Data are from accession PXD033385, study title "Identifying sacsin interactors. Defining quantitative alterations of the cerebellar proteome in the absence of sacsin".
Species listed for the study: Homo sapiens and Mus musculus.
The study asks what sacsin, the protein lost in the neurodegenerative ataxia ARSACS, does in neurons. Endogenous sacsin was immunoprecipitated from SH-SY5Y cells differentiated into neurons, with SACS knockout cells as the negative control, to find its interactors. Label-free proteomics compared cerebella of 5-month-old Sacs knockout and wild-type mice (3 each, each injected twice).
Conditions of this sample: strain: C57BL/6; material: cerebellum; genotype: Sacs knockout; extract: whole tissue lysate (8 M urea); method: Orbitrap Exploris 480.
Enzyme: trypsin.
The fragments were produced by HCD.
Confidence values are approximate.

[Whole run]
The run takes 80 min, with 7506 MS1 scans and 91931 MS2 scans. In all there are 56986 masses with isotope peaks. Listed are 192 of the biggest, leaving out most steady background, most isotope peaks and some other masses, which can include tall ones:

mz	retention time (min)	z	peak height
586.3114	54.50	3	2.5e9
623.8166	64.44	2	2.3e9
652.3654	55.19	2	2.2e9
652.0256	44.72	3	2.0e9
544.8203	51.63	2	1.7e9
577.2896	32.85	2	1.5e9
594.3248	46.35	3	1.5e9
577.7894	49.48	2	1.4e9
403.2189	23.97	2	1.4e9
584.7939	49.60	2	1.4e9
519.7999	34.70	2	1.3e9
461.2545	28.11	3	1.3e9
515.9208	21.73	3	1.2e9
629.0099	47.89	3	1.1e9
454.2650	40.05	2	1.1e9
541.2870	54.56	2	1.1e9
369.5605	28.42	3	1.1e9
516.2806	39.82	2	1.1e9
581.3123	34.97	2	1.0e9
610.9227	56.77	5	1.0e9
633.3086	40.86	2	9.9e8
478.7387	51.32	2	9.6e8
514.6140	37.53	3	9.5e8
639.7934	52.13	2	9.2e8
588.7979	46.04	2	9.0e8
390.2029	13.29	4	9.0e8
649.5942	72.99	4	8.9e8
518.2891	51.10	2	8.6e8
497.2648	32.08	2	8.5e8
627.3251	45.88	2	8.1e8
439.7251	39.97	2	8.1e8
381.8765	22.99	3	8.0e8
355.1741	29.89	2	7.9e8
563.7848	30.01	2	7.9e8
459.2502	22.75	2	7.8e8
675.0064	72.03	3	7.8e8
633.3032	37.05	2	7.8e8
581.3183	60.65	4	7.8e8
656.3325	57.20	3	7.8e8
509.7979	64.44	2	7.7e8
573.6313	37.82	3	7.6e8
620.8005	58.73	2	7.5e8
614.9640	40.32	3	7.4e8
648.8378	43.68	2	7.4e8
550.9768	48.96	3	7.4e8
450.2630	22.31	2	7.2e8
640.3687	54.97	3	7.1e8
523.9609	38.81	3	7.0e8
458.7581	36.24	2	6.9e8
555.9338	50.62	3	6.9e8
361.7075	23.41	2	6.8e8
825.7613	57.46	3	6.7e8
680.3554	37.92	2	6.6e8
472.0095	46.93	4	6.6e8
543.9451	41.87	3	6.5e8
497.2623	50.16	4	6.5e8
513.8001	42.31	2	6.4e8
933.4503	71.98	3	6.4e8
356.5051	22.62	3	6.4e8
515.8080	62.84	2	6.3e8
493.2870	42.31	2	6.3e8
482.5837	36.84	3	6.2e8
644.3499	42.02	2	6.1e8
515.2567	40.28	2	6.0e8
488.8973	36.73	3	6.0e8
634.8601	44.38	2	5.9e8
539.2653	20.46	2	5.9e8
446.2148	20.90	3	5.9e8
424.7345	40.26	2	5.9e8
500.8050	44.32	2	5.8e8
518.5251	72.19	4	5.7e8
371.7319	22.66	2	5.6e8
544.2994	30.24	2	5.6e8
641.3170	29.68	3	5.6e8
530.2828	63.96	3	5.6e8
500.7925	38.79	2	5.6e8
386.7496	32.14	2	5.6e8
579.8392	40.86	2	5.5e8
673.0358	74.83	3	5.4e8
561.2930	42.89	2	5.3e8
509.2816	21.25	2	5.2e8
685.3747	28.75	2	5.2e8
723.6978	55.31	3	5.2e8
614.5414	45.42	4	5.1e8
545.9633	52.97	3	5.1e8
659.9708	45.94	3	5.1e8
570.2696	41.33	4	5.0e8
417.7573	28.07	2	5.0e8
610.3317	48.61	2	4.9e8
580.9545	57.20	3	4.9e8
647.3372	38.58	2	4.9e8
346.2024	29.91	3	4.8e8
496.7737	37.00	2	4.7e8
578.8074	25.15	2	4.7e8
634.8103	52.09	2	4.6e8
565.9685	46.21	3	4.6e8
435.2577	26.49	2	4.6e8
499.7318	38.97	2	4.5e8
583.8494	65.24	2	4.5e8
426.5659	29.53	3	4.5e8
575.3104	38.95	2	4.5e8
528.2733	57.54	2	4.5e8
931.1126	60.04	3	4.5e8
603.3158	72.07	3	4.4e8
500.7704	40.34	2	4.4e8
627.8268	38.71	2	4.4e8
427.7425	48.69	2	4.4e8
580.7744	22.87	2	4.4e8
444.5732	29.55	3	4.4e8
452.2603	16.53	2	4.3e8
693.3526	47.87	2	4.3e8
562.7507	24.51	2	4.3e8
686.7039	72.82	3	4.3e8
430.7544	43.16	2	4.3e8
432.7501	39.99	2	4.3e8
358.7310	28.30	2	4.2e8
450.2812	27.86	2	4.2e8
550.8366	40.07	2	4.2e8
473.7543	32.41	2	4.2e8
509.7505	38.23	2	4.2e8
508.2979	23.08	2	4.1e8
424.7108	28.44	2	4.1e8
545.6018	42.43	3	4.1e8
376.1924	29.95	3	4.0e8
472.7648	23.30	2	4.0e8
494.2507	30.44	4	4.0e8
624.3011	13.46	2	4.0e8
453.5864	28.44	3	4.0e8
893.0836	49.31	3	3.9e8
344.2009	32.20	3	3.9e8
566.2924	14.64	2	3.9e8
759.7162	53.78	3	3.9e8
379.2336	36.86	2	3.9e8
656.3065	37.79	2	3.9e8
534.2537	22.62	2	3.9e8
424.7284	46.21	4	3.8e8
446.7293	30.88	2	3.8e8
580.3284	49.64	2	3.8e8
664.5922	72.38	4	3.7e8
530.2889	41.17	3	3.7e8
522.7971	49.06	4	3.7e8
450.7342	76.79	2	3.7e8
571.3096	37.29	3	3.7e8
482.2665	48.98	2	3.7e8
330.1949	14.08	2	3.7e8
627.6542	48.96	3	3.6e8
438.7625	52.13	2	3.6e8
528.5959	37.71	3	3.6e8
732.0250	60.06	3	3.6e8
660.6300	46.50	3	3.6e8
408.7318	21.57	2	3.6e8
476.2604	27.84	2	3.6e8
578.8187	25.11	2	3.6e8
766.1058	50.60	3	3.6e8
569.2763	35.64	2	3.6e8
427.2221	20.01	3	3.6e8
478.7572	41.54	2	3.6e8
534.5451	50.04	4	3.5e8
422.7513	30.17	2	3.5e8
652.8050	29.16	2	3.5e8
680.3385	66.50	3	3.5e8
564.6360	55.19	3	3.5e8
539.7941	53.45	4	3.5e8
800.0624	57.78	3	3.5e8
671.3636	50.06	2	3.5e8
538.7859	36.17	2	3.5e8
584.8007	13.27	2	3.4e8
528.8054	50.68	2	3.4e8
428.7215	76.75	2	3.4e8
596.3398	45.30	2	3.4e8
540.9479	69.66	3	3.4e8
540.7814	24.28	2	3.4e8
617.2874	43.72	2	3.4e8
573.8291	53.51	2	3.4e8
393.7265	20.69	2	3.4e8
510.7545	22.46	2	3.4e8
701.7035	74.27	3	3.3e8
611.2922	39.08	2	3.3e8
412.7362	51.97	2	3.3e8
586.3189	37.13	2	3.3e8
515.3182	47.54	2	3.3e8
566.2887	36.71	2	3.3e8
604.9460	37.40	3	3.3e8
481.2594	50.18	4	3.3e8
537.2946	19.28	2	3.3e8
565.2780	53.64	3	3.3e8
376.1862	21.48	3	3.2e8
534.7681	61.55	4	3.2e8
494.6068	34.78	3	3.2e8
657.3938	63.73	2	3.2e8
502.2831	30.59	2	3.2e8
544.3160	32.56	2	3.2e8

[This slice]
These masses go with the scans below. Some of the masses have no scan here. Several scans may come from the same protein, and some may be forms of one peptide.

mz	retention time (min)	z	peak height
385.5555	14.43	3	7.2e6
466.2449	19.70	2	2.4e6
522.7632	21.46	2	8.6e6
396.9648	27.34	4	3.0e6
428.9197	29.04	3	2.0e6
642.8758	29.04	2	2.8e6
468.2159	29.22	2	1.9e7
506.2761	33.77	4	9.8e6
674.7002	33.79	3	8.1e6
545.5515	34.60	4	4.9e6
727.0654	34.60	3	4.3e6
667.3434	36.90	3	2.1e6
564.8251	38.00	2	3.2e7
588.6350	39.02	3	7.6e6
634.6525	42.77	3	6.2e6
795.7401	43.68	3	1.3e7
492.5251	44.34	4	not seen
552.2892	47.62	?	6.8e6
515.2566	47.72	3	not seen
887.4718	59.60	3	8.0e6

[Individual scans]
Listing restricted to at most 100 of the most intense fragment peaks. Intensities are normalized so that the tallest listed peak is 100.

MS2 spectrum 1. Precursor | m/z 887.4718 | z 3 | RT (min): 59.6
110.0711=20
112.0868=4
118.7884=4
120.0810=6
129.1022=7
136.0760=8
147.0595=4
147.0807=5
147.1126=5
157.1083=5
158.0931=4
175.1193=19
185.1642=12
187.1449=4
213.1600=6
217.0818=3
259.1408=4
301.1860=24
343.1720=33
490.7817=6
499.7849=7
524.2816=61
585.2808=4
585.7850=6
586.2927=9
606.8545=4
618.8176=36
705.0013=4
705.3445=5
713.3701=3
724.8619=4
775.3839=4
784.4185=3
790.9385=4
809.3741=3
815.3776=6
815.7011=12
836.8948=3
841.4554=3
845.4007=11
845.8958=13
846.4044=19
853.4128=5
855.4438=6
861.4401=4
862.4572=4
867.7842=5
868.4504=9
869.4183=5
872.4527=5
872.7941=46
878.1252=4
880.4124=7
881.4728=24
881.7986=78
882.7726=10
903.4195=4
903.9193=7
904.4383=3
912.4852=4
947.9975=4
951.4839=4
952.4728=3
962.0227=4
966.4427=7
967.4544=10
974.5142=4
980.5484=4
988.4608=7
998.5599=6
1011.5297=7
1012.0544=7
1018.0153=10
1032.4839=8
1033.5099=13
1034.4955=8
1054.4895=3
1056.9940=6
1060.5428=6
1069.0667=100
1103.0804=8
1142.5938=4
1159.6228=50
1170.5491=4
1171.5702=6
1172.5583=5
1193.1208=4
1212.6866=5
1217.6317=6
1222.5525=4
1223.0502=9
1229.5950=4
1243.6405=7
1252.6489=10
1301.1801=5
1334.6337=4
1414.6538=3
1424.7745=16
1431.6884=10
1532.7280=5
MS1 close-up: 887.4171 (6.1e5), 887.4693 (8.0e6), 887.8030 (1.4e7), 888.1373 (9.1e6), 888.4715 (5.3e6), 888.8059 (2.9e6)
ID: RADIGISALTITPDRENVVDFTTR
Confidence: high
From: Glutamate receptor ionotropic, delta-2 (Grid2, Q61625)
Annotated peaks:
ion	m/z
imm. R-NH3	112.0868
imm. F	120.0810
y1-H2O	157.1083
y1-NH3	158.0931
y1	175.1193
y2-NH3	259.1408
b3	343.1720
b10-H2O^2	490.7817
b10^2	499.7849
y4	524.2816
b12^2	606.8545
y10^2	618.8176
y12^2	724.8619
y13^2	775.3839
b8	784.4185
b15^2	790.9385
p-H2O^3	881.4728
p-NH3^3	881.7986
b17^2	912.4852
y8	951.4839
b18^2	962.0227
y17^2	974.5142
b10-H2O	980.5484
b10	998.5599
y18^2	1018.0153
b20-NH3^2	1060.5428
b20^2	1069.0667
y20^2	1103.0804
b21^2	1142.5938
y21^2	1159.6228
b22^2	1193.1208
b12	1212.6866
b23^2	1243.6405
y23^2	1252.6489
y11-NH3	1334.6337
b14	1424.7745
y12-NH3	1431.6884
y13-NH3	1532.7280

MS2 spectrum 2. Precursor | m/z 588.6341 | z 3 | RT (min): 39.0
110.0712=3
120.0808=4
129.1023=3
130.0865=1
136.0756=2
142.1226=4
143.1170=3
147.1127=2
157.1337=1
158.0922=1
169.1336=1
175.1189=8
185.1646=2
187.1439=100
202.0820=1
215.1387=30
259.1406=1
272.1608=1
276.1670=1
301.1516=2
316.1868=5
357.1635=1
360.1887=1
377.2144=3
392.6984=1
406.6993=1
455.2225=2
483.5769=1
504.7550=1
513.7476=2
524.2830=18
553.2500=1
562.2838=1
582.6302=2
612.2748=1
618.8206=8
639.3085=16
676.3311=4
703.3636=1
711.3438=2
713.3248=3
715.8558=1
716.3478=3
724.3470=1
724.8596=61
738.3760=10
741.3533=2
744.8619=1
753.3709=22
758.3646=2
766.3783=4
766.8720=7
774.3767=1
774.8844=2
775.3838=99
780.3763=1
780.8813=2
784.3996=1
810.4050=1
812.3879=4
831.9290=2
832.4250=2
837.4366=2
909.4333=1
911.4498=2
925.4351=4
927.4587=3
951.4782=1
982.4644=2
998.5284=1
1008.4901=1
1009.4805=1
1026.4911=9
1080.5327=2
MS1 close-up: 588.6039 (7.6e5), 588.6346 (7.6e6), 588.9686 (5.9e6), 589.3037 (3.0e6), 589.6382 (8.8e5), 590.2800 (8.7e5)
Compared with scan 1, this peptide measures about 896.51 Da lighter. The peaks in common include scan 1's y1, y4, y10^2, y12^2 and y13^2.
ID: TITPDRENVVDFTTR
Confidence: high
From: Glutamate receptor ionotropic, delta-2 (Grid2, Q61625)
Annotated peaks:
ion	m/z
imm. F	120.0808
y1-NH3	158.0922
y1	175.1189
a2	187.1439
b2	215.1387
y2-NH3	259.1406
y2	276.1670
b3	316.1868
y3-NH3	360.1887
y3	377.2144
b8-H2O^2	455.2225
y12^3	483.5769
b9-H2O^2	504.7550
y4	524.2830
p-H2O^3	582.6302
int PDREN	612.2748
y10^2	618.8206
y5	639.3085
y11^2	676.3311
int PDRENV	711.3438
y12-H2O^2	715.8558
y12-NH3^2	716.3478
y12^2	724.8596
y6	738.3760
y13-H2O^2	766.3783
y13-NH3^2	766.8720
y13^2	775.3838
y14^2	831.9290
y14^2 M+1	832.4250
b8	927.4587
y9	1080.5327

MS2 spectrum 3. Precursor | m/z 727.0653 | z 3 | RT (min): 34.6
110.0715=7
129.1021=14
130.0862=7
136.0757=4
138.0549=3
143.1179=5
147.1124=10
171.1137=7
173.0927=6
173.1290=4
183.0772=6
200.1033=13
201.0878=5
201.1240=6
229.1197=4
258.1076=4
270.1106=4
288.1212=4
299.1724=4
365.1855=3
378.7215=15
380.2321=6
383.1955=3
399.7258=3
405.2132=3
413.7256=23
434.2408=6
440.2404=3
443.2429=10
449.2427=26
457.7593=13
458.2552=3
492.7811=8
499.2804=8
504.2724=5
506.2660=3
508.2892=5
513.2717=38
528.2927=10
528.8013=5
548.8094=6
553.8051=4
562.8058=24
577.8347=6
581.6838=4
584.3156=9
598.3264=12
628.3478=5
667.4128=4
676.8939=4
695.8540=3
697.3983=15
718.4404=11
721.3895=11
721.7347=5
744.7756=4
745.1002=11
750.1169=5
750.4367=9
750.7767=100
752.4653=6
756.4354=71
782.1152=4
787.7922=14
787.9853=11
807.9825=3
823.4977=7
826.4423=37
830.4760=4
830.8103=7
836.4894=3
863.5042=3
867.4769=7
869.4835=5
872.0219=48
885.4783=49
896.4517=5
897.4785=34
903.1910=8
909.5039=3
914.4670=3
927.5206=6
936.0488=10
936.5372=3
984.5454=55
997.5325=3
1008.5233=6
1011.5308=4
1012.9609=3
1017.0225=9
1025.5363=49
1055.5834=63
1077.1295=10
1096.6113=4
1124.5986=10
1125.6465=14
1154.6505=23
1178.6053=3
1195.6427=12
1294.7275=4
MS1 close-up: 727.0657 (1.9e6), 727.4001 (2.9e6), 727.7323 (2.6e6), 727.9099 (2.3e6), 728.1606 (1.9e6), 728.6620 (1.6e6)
ID: QRVAELEAQVAVEPVRAGEK
Confidence: high
From: Homer protein homolog 3 (Homer3, Q99JP6)
Annotated peaks:
ion	m/z
y1-H2O	129.1021
y1-NH3	130.0862
int VA-CO	143.1179
y1	147.1124
int VA	171.1137
int AE-CO	173.0927
int AE-H2O	183.0772
int AQ	200.1033
int AE	201.0878
int VE-CO	201.1240
int VE	229.1197
int AGE	258.1076
int AQV	299.1724
y7^2	378.7215
b7-NH3^2	405.2132
b7^2	413.7256
y8-H2O^2	434.2408
b8-H2O^2	440.2404
y8^2	443.2429
b8^2	449.2427
y9^2	492.7811
b9^2	513.2717
y10^2	528.2927
b10-H2O^2	553.8051
b10^2	562.8058
y11^2	577.8347
b5	584.3156
b11^2	598.3264
b6	697.3983
p-NH3^3	721.3895
y7	756.4354
b7	826.4423
a8	869.4835
y8	885.4783
b8	897.4785
y9	984.5454
b9	1025.5363
y10	1055.5834
a10	1096.6113
b10	1124.5986
y11	1154.6505
b11-NH3	1178.6053
b11	1195.6427

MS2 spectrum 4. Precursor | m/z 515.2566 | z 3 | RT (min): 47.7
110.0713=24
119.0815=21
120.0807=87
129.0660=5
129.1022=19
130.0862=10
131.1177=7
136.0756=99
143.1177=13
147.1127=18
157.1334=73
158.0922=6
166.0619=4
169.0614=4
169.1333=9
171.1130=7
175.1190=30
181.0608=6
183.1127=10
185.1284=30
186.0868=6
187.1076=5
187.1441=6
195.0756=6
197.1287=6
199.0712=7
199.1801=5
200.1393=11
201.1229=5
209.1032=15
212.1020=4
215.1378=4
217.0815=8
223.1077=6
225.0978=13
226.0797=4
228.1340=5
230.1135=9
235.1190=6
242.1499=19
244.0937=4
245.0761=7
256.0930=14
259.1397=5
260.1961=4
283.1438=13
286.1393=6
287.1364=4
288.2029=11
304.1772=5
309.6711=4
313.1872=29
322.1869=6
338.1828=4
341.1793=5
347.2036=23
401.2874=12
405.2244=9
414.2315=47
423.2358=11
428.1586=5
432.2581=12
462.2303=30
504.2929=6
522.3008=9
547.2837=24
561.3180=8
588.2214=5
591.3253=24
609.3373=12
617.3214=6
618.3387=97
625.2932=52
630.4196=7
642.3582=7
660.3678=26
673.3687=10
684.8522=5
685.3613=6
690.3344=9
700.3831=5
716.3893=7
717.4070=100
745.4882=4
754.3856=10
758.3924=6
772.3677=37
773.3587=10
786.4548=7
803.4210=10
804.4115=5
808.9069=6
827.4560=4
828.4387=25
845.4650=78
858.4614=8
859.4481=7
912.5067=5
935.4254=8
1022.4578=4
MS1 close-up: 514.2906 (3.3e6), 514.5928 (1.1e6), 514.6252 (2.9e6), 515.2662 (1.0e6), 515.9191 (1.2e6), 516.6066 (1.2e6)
ID: HALTVSYFYDATR
Confidence: high
From: Homer protein homolog 3 (Homer3, Q99JP6)
Annotated peaks:
ion	m/z
imm. H	110.0713
imm. F	120.0807
imm. Y	136.0756
y1-NH3	158.0922
y1	175.1190
b2	209.1032
y4-NH3^2	223.1077
y2-NH3	259.1397
b3-H2O	304.1772
b3	322.1869
y3	347.2036
b4-H2O	405.2244
b4	423.2358
y4	462.2303
b5-H2O	504.2929
b5	522.3008
b6-H2O	591.3253
b6	609.3373
y5	625.2932
b7-H2O	754.3856
y6	772.3677
y7	935.4254
y8	1022.4578

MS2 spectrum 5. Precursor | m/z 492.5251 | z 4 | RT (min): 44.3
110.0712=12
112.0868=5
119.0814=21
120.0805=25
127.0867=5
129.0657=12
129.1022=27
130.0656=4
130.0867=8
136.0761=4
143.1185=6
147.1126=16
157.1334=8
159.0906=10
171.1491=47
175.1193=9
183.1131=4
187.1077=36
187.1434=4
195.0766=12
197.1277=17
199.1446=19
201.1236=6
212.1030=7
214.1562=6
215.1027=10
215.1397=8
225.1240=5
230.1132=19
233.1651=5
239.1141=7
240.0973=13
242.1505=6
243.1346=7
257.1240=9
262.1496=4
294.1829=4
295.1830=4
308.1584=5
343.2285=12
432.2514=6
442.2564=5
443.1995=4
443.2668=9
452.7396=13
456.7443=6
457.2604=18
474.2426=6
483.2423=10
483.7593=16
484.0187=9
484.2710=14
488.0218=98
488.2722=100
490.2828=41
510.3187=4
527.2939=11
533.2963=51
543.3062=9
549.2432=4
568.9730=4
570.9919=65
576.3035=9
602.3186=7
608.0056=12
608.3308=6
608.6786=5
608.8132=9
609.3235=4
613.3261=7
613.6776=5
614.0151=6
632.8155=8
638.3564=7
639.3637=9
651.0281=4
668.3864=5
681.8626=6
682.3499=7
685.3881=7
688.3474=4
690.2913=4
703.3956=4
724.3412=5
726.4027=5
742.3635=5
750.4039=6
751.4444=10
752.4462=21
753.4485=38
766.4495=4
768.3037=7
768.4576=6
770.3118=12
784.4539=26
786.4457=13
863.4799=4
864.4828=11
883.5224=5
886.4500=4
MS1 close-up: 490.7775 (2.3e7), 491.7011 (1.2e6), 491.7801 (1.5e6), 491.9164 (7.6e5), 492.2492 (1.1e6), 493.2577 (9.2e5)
ID: QQLEVQRAEAELLRQR
Confidence: high
From: Homer protein homolog 3 (Homer3, Q99JP6)
Annotated peaks:
ion	m/z
imm. R-NH3	112.0868
y1	175.1193
b2-H2O	239.1141
b2-NH3	240.0973
b2	257.1240
y5^2	343.2285
y3-NH3	442.2564
y7^2	443.2668
y11^3	457.2604
p-H2O^4	488.0218
p-NH3^4	488.2722
y12^3	490.2828
y13^3	533.2963
y9^2	543.3062
y14^3	570.9919
y15^3	613.6776
y15^3 M+1	614.0151
b11-H2O^2	632.8155
y11^2	685.3881
y12-NH3^2	726.4027

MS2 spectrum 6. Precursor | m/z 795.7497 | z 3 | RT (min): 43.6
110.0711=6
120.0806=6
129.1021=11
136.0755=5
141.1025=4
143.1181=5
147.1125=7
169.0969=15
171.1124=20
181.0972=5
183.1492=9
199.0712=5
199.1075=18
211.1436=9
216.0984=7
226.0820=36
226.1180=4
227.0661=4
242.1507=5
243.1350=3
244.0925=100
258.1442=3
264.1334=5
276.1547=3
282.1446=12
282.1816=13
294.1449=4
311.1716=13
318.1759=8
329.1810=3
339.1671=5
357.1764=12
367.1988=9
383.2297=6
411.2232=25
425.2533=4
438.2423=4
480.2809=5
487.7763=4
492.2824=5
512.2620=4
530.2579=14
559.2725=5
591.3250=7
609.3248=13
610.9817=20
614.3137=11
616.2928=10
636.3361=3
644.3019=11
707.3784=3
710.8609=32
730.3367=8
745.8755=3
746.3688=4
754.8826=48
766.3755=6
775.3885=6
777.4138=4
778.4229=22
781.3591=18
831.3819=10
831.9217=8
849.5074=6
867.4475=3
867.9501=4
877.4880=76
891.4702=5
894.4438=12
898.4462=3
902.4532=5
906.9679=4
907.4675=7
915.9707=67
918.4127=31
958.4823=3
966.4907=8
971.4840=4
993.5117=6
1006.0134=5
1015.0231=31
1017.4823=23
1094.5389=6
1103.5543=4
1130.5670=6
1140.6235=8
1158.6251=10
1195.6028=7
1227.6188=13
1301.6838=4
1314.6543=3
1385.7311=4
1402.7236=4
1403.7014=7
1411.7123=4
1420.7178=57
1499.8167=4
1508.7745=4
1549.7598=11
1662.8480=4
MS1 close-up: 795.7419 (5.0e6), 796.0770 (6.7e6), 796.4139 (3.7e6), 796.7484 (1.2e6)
ID: GLALASHQVPPSPLVSTNGPGEEK
Confidence: high
From: Homer protein homolog 3 (Homer3, Q99JP6)
Annotated peaks:
ion	m/z
imm. H	110.0711
y1-H2O	129.1021
a2	143.1181
y1	147.1125
b2	171.1124
b3	242.1507
y2-H2O	258.1442
int PPS-H2O	264.1334
y2	276.1547
int PPS	282.1446
b10^2	487.7763
int PPSPL	492.2824
y5	559.2725
y12^2	614.3137
y6	616.2928
y7	730.3367
y15-H2O^2	745.8755
y15-NH3^2	746.3688
y15^2	754.8826
b8	778.4229
y8	831.3819
b9	877.4880
y9	918.4127
y19-H2O^2	971.4840
y10	1017.4823
y11	1130.5670
b12-H2O	1140.6235
b12	1158.6251
y12	1227.6188
y13	1314.6543
y14	1411.7123

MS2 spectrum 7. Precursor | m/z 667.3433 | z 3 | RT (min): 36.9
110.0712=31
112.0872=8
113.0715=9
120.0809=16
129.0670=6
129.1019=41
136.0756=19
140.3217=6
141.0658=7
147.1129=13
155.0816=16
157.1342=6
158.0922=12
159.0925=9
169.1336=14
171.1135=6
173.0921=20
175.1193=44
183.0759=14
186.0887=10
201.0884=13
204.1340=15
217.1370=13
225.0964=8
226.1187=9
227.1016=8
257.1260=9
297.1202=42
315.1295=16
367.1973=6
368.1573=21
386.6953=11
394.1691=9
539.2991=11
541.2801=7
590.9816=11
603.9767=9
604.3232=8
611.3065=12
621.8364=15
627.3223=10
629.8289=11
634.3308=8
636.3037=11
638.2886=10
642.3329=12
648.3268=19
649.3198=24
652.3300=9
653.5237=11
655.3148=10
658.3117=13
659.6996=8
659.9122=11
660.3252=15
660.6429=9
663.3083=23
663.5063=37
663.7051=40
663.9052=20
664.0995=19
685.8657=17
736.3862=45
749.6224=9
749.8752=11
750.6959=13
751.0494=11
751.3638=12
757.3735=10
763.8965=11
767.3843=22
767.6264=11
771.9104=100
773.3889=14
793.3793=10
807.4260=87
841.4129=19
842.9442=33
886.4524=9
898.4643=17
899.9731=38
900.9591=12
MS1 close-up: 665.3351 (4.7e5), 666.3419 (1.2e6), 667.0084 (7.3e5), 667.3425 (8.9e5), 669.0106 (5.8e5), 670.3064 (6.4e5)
ID: EANAAATQWRQQLEVQR with an M+1 precursor
Confidence: high
From: Homer protein homolog 3 (Homer3, Q99JP6)
Annotated peaks:
ion	m/z
imm. R-NH3	112.0872
y1-NH3	158.0922
imm. W	159.0925
a2	173.0921
y1	175.1193
b2-H2O	183.0759
b2	201.0884
int ANA	257.1260
b3-H2O	297.1202
b3	315.1295
b4-H2O	368.1573
y9^2	621.8364
y10^2	685.8657
y11^2	736.3862
y12^2	771.9104
y13^2	807.4260
y14^2	842.9442
y15^2	899.9731

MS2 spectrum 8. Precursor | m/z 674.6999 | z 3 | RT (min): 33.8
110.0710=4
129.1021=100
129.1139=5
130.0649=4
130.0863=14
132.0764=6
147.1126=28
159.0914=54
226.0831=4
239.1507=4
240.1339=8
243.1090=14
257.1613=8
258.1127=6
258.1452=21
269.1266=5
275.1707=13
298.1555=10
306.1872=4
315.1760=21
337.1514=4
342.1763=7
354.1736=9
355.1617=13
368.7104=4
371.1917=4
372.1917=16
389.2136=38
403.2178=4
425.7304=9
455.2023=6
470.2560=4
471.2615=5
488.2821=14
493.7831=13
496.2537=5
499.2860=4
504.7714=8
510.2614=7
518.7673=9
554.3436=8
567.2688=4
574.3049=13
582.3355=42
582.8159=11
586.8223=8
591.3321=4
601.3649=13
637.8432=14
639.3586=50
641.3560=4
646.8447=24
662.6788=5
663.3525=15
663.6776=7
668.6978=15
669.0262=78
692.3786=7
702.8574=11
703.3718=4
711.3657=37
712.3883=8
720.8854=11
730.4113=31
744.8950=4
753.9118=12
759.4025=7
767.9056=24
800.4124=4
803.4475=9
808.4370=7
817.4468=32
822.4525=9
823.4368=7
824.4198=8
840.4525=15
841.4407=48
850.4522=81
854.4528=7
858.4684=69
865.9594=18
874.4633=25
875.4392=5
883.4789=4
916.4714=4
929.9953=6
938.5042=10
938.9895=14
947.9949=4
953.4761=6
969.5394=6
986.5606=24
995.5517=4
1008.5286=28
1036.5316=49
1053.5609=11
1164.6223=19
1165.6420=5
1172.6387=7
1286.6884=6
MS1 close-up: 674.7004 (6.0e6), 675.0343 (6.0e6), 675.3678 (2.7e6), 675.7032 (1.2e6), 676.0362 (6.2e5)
ID: TGRGPLGPNWKQELVNQK
Confidence: high
From: Phosphatidylinositol transfer protein alpha isoform (Pitpna, P53810)
Annotated peaks:
ion	m/z
y1-H2O	129.1021
imm. R	129.1139
y1-NH3	130.0863
y1	147.1126
imm. W	159.0914
int NQ	243.1090
y2-H2O	257.1613
y2-NH3	258.1452
y2	275.1707
b3-NH3	298.1555
b3	315.1760
int VNQ	342.1763
b8^2	368.7104
int QEL	371.1917
y3	389.2136
b9^2	425.7304
int GPNW	455.2023
y4-NH3	471.2615
y4	488.2821
y8^2	493.7831
int KQEL	499.2860
b10-NH3^2	510.2614
b10^2	518.7673
a6	554.3436
b11-NH3^2	574.3049
b6	582.3355
b11^2	582.8159
y9^2	586.8223
y5	601.3649
b12-H2O^2	637.8432
b7	639.3586
b12^2	646.8447
p-H2O^3	668.6978
p-NH3^3	669.0262
y11^2	692.3786
b13-NH3^2	702.8574
b13^2	711.3657
y6-H2O	712.3883
y12^2	720.8854
y6	730.4113
b14-NH3^2	759.4025
b14^2	767.9056
b15-H2O^2	808.4370
b15^2	817.4468
a9	822.4525
y7-H2O	840.4525
y7-NH3	841.4407
b9	850.4522
y15^2	854.4528
y7	858.4684
b16-NH3^2	865.9594
b16^2	874.4633
b17^2	938.5042
y8-NH3	969.5394
y8	986.5606
a10	1008.5286
b10	1036.5316
b11	1164.6223
y9	1172.6387
y10	1286.6884

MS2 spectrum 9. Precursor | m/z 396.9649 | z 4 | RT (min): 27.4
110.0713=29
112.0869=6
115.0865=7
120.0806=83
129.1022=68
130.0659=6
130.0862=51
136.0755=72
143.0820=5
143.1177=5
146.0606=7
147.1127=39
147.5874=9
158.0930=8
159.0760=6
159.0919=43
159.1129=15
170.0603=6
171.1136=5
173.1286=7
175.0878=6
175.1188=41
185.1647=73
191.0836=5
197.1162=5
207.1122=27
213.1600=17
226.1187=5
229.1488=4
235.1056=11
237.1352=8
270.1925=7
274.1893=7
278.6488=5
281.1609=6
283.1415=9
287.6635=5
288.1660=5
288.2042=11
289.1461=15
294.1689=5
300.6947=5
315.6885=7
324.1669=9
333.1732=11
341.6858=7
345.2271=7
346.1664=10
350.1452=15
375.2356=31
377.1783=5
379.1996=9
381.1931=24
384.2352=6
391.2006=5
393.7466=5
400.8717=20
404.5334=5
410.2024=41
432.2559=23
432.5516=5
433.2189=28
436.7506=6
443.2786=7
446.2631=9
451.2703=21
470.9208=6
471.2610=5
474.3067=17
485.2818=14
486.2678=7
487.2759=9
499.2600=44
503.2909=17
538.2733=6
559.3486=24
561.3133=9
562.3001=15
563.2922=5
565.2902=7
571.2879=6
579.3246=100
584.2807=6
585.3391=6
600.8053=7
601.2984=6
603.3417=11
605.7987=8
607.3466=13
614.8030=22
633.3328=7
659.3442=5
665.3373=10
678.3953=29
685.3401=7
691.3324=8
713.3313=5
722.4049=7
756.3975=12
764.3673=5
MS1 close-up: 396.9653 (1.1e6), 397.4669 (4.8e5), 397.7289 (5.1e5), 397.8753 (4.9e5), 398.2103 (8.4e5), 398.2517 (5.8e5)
ID: HRAPN[+0.9840]GGFFRSPIK
Confidence: high
From: Glutamate receptor ionotropic, delta-2 (Grid2, Q61625)
Annotated peaks:
ion	m/z
imm. H	110.0713
imm. R-NH3	112.0869
imm. F	120.0806
y1-H2O	129.1022
y1-NH3	130.0862
y1	147.1127
b2^2	147.5874
b5^2	289.1461
b2	294.1689
y5^2	300.6947
b7^2	346.1664
b10^3	381.1931
b11^3	410.2024
y10^2	562.3001
b10^2	571.2879
b11-H2O^2	605.7987
b11^2	614.8030
b7	691.3324

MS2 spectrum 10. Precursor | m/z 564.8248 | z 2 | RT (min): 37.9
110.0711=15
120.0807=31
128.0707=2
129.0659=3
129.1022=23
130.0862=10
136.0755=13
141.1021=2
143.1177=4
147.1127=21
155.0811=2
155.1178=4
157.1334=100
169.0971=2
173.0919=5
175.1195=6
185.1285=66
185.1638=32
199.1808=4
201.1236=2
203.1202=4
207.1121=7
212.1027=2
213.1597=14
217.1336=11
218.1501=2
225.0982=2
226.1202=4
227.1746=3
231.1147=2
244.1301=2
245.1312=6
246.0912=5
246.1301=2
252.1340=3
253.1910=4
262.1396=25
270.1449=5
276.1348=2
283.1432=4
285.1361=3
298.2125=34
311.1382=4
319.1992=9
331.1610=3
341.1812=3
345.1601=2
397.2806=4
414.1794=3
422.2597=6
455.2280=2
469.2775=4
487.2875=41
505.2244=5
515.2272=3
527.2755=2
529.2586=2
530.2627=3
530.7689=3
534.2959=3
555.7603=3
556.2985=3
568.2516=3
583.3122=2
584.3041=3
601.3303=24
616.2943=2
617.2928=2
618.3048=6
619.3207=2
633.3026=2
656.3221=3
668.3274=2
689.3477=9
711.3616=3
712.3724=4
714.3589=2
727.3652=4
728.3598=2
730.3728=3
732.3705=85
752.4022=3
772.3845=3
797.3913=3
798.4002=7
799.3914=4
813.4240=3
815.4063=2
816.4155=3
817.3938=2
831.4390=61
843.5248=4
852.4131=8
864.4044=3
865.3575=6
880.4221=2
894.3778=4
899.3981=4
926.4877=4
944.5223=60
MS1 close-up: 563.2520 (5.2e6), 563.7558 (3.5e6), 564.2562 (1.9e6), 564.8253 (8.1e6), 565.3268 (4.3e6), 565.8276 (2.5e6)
ID: AILVMNPATAK
Confidence: high
From: Glutamate receptor ionotropic, delta-2 (Grid2, Q61625)
Annotated peaks:
ion	m/z
y1-H2O	129.1022
y1-NH3	130.0862
int PA-CO	141.1021
y1	147.1127
int AT-H2O	155.0811
a2	157.1334
int PA	169.0971
int AT	173.0919
b2	185.1285
int LV-CO	185.1638
int IL-CO	199.1808
y2-NH3	201.1236
int VM-CO	203.1202
int NP	212.1027
int LV	213.1597
y2	218.1501
int ATA-H2O	226.1202
int IL	227.1746
int VM	231.1147
int ATA	244.1301
int MN	246.0912
int PAT-H2O	252.1340
int PAT	270.1449
b3	298.2125
y3	319.1992
int PATA	341.1812
int VMN	345.1601
b4	397.2806
int MNPA	414.1794
y5-H2O	469.2775
y5	487.2875
y6-NH3	584.3041
y6	601.3303
y7-H2O	714.3589
y7	732.3705
y8-H2O	813.4240
y8	831.4390
y9	944.5223

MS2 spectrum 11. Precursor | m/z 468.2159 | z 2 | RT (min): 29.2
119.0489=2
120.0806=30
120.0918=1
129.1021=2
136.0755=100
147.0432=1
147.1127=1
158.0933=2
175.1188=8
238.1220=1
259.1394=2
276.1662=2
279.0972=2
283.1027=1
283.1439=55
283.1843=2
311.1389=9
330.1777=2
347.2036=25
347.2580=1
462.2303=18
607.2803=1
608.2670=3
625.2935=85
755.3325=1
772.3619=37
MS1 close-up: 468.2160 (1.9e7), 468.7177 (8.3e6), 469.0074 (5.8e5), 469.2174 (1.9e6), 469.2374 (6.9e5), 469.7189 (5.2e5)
Against scan 4, this peptide measures about 608.33 Da lighter. The peaks in common include scan 4's y1, y3, y4, y5 and y6.
ID: YFYDATR
Confidence: high
From: Homer protein homolog 3 (Homer3, Q99JP6) (or a close relative)
Annotated peaks:
ion	m/z
imm. F	120.0806
imm. Y	136.0755
y1-NH3	158.0933
y1	175.1188
y2-NH3	259.1394
y2	276.1662
int YD	279.0972
a2	283.1439
b2	311.1389
y3-NH3	330.1777
y3	347.2036
y4	462.2303
y5-H2O	607.2803
y5-NH3	608.2670
y5	625.2935
y6-NH3	755.3325
y6	772.3619

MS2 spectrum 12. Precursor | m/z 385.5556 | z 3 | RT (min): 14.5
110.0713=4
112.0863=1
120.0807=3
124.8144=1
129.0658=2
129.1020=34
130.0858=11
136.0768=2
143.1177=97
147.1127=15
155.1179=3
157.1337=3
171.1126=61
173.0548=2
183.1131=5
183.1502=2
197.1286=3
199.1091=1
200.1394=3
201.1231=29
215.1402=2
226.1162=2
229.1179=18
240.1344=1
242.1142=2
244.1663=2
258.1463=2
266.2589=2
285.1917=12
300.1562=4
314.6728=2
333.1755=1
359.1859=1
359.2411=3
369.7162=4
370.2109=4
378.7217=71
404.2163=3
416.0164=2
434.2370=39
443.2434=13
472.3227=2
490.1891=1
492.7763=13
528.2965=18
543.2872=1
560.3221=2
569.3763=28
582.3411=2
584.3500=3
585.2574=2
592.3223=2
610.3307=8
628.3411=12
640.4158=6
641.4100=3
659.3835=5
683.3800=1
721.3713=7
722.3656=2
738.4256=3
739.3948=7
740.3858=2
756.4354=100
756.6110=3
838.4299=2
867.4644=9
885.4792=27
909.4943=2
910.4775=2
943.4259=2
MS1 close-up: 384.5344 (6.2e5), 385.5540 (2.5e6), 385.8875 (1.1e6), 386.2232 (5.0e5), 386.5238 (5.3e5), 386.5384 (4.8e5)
Against scan 3, the neutral mass is about 1024.53 Da lighter. The peaks in common include that scan's y1, y7, y7^2, y8, y8^2, y9^2 and y10^2. Moved by the same mass: that scan's b11 to 171.1126 (b2 here).
ID: VAVEPVRAGEK
Confidence: high
From: Homer protein homolog 3 (Homer3, Q99JP6)
Annotated peaks:
ion	m/z
imm. R-NH3	112.0863
int AG	129.0658
y1-H2O	129.1020
y1-NH3	130.0858
a2	143.1177
y1	147.1127
b2	171.1126
int PV	197.1286
int VE-CO	201.1231
int VE	229.1179
y2-H2O	258.1463
int AVE	300.1562
y3	333.1755
y7-H2O^2	369.7162
y7-NH3^2	370.2109
y7^2	378.7217
y4	404.2163
y8-H2O^2	434.2370
y8^2	443.2434
y9^2	492.7763
y10^2	528.2965
y5-NH3	543.2872
int PVRAGE	610.3307
y6	659.3835
y7-H2O	738.4256
y7	756.4354
y8-H2O	867.4644
y8	885.4792

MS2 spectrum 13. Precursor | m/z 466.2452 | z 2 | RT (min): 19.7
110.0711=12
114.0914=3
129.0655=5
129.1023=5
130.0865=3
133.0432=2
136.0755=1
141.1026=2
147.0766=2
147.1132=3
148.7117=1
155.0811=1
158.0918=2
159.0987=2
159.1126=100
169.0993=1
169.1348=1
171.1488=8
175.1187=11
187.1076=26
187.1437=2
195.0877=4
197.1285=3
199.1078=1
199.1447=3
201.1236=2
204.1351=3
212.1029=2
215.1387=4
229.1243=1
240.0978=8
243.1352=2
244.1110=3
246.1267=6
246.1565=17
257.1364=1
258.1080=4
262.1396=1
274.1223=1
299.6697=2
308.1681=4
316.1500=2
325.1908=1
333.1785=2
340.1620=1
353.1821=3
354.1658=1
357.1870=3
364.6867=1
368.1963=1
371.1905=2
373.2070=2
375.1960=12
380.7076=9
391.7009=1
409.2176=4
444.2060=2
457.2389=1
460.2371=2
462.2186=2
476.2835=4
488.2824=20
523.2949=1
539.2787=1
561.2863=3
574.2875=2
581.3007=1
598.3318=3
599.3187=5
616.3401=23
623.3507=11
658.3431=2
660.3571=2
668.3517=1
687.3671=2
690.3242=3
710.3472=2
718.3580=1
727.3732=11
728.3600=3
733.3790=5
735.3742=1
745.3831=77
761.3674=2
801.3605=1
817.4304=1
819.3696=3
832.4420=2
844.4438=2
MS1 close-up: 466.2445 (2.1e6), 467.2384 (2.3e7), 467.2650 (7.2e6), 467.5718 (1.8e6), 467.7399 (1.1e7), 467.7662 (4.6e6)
ID: SVEQLEAR
Confidence: high
From: Homer protein homolog 3 (Homer3, Q99JP6)
Annotated peaks:
ion	m/z
y1-NH3	158.0918
a2	159.1126
b2-H2O	169.0993
y1	175.1187
b2	187.1076
int LE-CO	215.1387
int EQ-H2O	240.0978
int LE	243.1352
y2	246.1565
int EQ	258.1080
y5-H2O^2	299.6697
b3	316.1500
int EQL-H2O	353.1821
y3-H2O	357.1870
int EQL	371.1905
y3	375.1960
b4	444.2060
p-H2O^2	457.2389
y4	488.2824
b5-H2O	539.2787
y5-H2O	598.3318
y5-NH3	599.3187
y5	616.3401
y6-H2O	727.3732
y6-NH3	728.3600
y6	745.3831
y7	844.4438

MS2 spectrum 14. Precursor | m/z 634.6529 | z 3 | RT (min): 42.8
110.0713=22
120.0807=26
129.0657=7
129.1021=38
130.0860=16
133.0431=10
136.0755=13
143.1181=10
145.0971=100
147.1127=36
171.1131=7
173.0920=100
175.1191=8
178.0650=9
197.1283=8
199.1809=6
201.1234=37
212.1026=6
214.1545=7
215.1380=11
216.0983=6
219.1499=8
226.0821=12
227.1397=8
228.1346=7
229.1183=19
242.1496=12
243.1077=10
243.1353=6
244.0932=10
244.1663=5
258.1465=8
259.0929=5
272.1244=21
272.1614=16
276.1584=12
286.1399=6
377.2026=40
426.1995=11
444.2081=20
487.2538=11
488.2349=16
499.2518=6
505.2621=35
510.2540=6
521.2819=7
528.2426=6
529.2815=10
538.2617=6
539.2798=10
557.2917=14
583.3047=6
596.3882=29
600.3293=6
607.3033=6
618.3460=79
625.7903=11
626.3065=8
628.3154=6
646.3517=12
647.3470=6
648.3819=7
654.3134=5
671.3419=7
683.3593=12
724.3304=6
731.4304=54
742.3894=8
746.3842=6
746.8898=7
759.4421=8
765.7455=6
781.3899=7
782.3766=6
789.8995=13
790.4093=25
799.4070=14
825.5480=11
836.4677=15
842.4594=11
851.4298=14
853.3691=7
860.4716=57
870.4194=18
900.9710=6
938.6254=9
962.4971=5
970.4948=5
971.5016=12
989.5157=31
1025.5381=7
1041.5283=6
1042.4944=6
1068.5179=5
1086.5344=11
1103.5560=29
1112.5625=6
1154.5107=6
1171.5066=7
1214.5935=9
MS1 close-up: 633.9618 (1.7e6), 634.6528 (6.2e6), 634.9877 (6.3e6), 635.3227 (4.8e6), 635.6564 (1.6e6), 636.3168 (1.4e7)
ID: TAVGDLNQNEEILQTEK
Confidence: high
From: Glutamate receptor ionotropic, delta-2 (Grid2, Q61625)
Annotated peaks:
ion	m/z
y1-H2O	129.1021
y1-NH3	130.0860
int AV-CO	143.1181
a2	145.0971
y1	147.1127
int AV	171.1131
b2	173.0920
int DL-CO	201.1234
int LQ-CO	214.1545
int EI-CO	215.1380
int NE-CO	216.0983
int NE-H2O	226.0821
int LN	228.1346
int DL	229.1183
int LQ	242.1496
int NQ	243.1077
int EI	243.1353
int NE	244.0932
a3	244.1663
y2-H2O	258.1465
int EE	259.0929
int VGD	272.1244
b3	272.1614
y2	276.1584
int GDL	286.1399
y3	377.2026
b5-H2O	426.1995
b5	444.2081
y4-H2O	487.2538
y4-NH3	488.2349
y4	505.2621
b6-H2O	539.2798
b6	557.2917
y5-H2O	600.3293
y10-H2O^2	607.3033
y5	618.3460
b7-NH3	654.3134
b7	671.3419
y6	731.4304
b8-H2O	781.3899
b8-NH3	782.3766
y7-H2O	842.4594
y7	860.4716
y8-H2O	971.5016
y8	989.5157
b10	1042.4944
y9-NH3	1086.5344
y9	1103.5560
b11-NH3	1154.5107
b11	1171.5066
y10-NH3	1214.5935

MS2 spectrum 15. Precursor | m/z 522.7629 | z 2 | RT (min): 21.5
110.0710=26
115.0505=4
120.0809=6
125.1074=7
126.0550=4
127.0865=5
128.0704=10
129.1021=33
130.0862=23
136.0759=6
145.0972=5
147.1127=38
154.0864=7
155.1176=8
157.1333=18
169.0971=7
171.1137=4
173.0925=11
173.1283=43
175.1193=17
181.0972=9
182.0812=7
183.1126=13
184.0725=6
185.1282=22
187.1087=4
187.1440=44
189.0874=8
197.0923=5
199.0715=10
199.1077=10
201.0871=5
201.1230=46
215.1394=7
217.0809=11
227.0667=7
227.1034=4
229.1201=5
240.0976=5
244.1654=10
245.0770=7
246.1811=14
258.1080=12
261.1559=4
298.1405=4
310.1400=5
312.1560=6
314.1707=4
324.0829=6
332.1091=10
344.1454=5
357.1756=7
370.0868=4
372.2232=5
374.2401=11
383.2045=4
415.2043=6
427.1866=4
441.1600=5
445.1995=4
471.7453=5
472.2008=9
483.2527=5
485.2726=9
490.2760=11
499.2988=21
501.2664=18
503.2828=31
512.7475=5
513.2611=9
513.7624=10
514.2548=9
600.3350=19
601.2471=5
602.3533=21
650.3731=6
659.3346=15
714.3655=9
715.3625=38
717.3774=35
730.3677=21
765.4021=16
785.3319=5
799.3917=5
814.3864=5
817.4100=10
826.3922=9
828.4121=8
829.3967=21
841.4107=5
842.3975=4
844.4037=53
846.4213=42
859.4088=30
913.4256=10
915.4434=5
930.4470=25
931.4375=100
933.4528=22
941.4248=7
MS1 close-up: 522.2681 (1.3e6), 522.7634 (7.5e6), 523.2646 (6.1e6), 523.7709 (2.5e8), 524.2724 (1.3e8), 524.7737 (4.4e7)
ID: LSDDEQPLK
Confidence: fairly high
From: Ras association domain-containing protein 1 (Rassf1, Q99MK9)
Annotated peaks:
ion	m/z
y1-H2O	129.1021
y1-NH3	130.0862
y1	147.1127
a2	173.1283
b2-H2O	183.1126
b2	201.1230
b3-H2O	298.1405
p-H2O^2	513.7624
p-NH3^2	514.2548
b7	785.3319
y7-H2O	826.3922
y7	844.4037
y8-H2O	913.4256
y8	931.4375

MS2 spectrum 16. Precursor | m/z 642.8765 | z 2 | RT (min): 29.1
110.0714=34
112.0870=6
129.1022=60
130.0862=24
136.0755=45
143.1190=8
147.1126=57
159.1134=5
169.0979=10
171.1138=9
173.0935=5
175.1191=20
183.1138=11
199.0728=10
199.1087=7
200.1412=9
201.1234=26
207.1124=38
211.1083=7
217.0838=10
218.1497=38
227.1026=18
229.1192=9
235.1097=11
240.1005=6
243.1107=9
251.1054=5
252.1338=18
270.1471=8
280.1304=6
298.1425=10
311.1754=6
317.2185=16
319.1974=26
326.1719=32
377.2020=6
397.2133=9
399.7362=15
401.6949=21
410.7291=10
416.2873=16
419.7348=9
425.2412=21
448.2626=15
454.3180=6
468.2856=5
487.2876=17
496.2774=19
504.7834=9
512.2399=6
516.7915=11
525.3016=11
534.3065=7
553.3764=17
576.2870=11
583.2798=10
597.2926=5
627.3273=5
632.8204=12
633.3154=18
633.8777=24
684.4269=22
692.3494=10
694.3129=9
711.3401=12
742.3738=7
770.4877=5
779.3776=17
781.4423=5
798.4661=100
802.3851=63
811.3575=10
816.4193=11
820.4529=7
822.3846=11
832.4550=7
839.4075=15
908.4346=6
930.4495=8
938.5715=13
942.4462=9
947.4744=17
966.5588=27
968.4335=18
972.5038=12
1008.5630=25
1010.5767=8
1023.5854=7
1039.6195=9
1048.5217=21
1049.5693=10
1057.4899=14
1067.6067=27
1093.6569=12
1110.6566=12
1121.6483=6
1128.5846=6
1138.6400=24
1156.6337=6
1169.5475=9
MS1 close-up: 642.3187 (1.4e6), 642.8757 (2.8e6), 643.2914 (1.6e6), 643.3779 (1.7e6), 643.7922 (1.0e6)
Against scan 10, this peptide measures about 156.10 Da heavier. The peaks in common include scan 10's y1, y2, y3 and y5. Shifted by that mass: scan 10's b3 to 454.3180 (b4 here), b4 to 553.3764 (b5 here).
ID: RAILVMNPATAK
Confidence: high
From: Glutamate receptor ionotropic, delta-2 (Grid2, Q61625)
Annotated peaks:
ion	m/z
imm. R-NH3	112.0870
y1-H2O	129.1022
y1-NH3	130.0862
y1	147.1126
y2-H2O	200.1412
y2-NH3	201.1234
y2	218.1497
int PAT-H2O	252.1338
int PAT	270.1471
y3	319.1974
b7^2	399.7362
b8^2	448.2626
b4	454.3180
y5	487.2876
b10-H2O^2	525.3016
b10^2	534.3065
b5	553.3764
p-H2O^2	633.8777
b6	684.4269
b7-NH3	781.4423
b7	798.4661
b9	966.5588
b10	1067.6067
b11	1138.6400

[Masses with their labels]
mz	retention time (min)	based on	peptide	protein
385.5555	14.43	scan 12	VAVEPVRAGEK	Homer3
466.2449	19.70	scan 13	SVEQLEAR	Homer3
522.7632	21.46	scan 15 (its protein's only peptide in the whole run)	LSDDEQPLK	Rassf1 (rests on one peptide)
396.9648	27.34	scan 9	HRAPN[+0.9840]GGFFRSPIK	Grid2
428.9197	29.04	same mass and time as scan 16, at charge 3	RAILVMNPATAK	Grid2
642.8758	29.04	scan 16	RAILVMNPATAK	Grid2
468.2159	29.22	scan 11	YFYDATR	Homer3 (or a close relative)
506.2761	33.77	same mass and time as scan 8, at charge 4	TGRGPLGPNWKQELVNQK	Pitpna
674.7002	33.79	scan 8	TGRGPLGPNWKQELVNQK	Pitpna
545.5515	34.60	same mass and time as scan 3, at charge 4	QRVAELEAQVAVEPVRAGEK	Homer3
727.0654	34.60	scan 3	QRVAELEAQVAVEPVRAGEK	Homer3
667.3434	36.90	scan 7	EANAAATQWRQQLEVQR with an M+1 precursor	Homer3
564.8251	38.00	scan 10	AILVMNPATAK	Grid2
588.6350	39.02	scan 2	TITPDRENVVDFTTR	Grid2
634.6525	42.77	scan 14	TAVGDLNQNEEILQTEK	Grid2
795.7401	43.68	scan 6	GLALASHQVPPSPLVSTNGPGEEK	Homer3
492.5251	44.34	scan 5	QQLEVQRAEAELLRQR	Homer3
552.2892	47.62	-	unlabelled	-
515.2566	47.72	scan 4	HALTVSYFYDATR	Homer3
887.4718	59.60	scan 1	RADIGISALTITPDRENVVDFTTR	Grid2

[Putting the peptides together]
- Scans 1, 2, 9, 10, 14 and 16: 6 peptides of Glutamate receptor ionotropic, delta-2 (Grid2, Q61625). These scans cover residues 46-62, 229-240, 516-539 and 967-980 of its 1007 residues.
- Scans 3, 4, 5, 6, 7, 11, 12 and 13: 8 peptides of Homer protein homolog 3 (Homer3, Q99JP6). These scans cover residues 33-45, 130-153, 205-248 and 254-261 of its 356 residues. 1 of the peptides could also come from a close relative.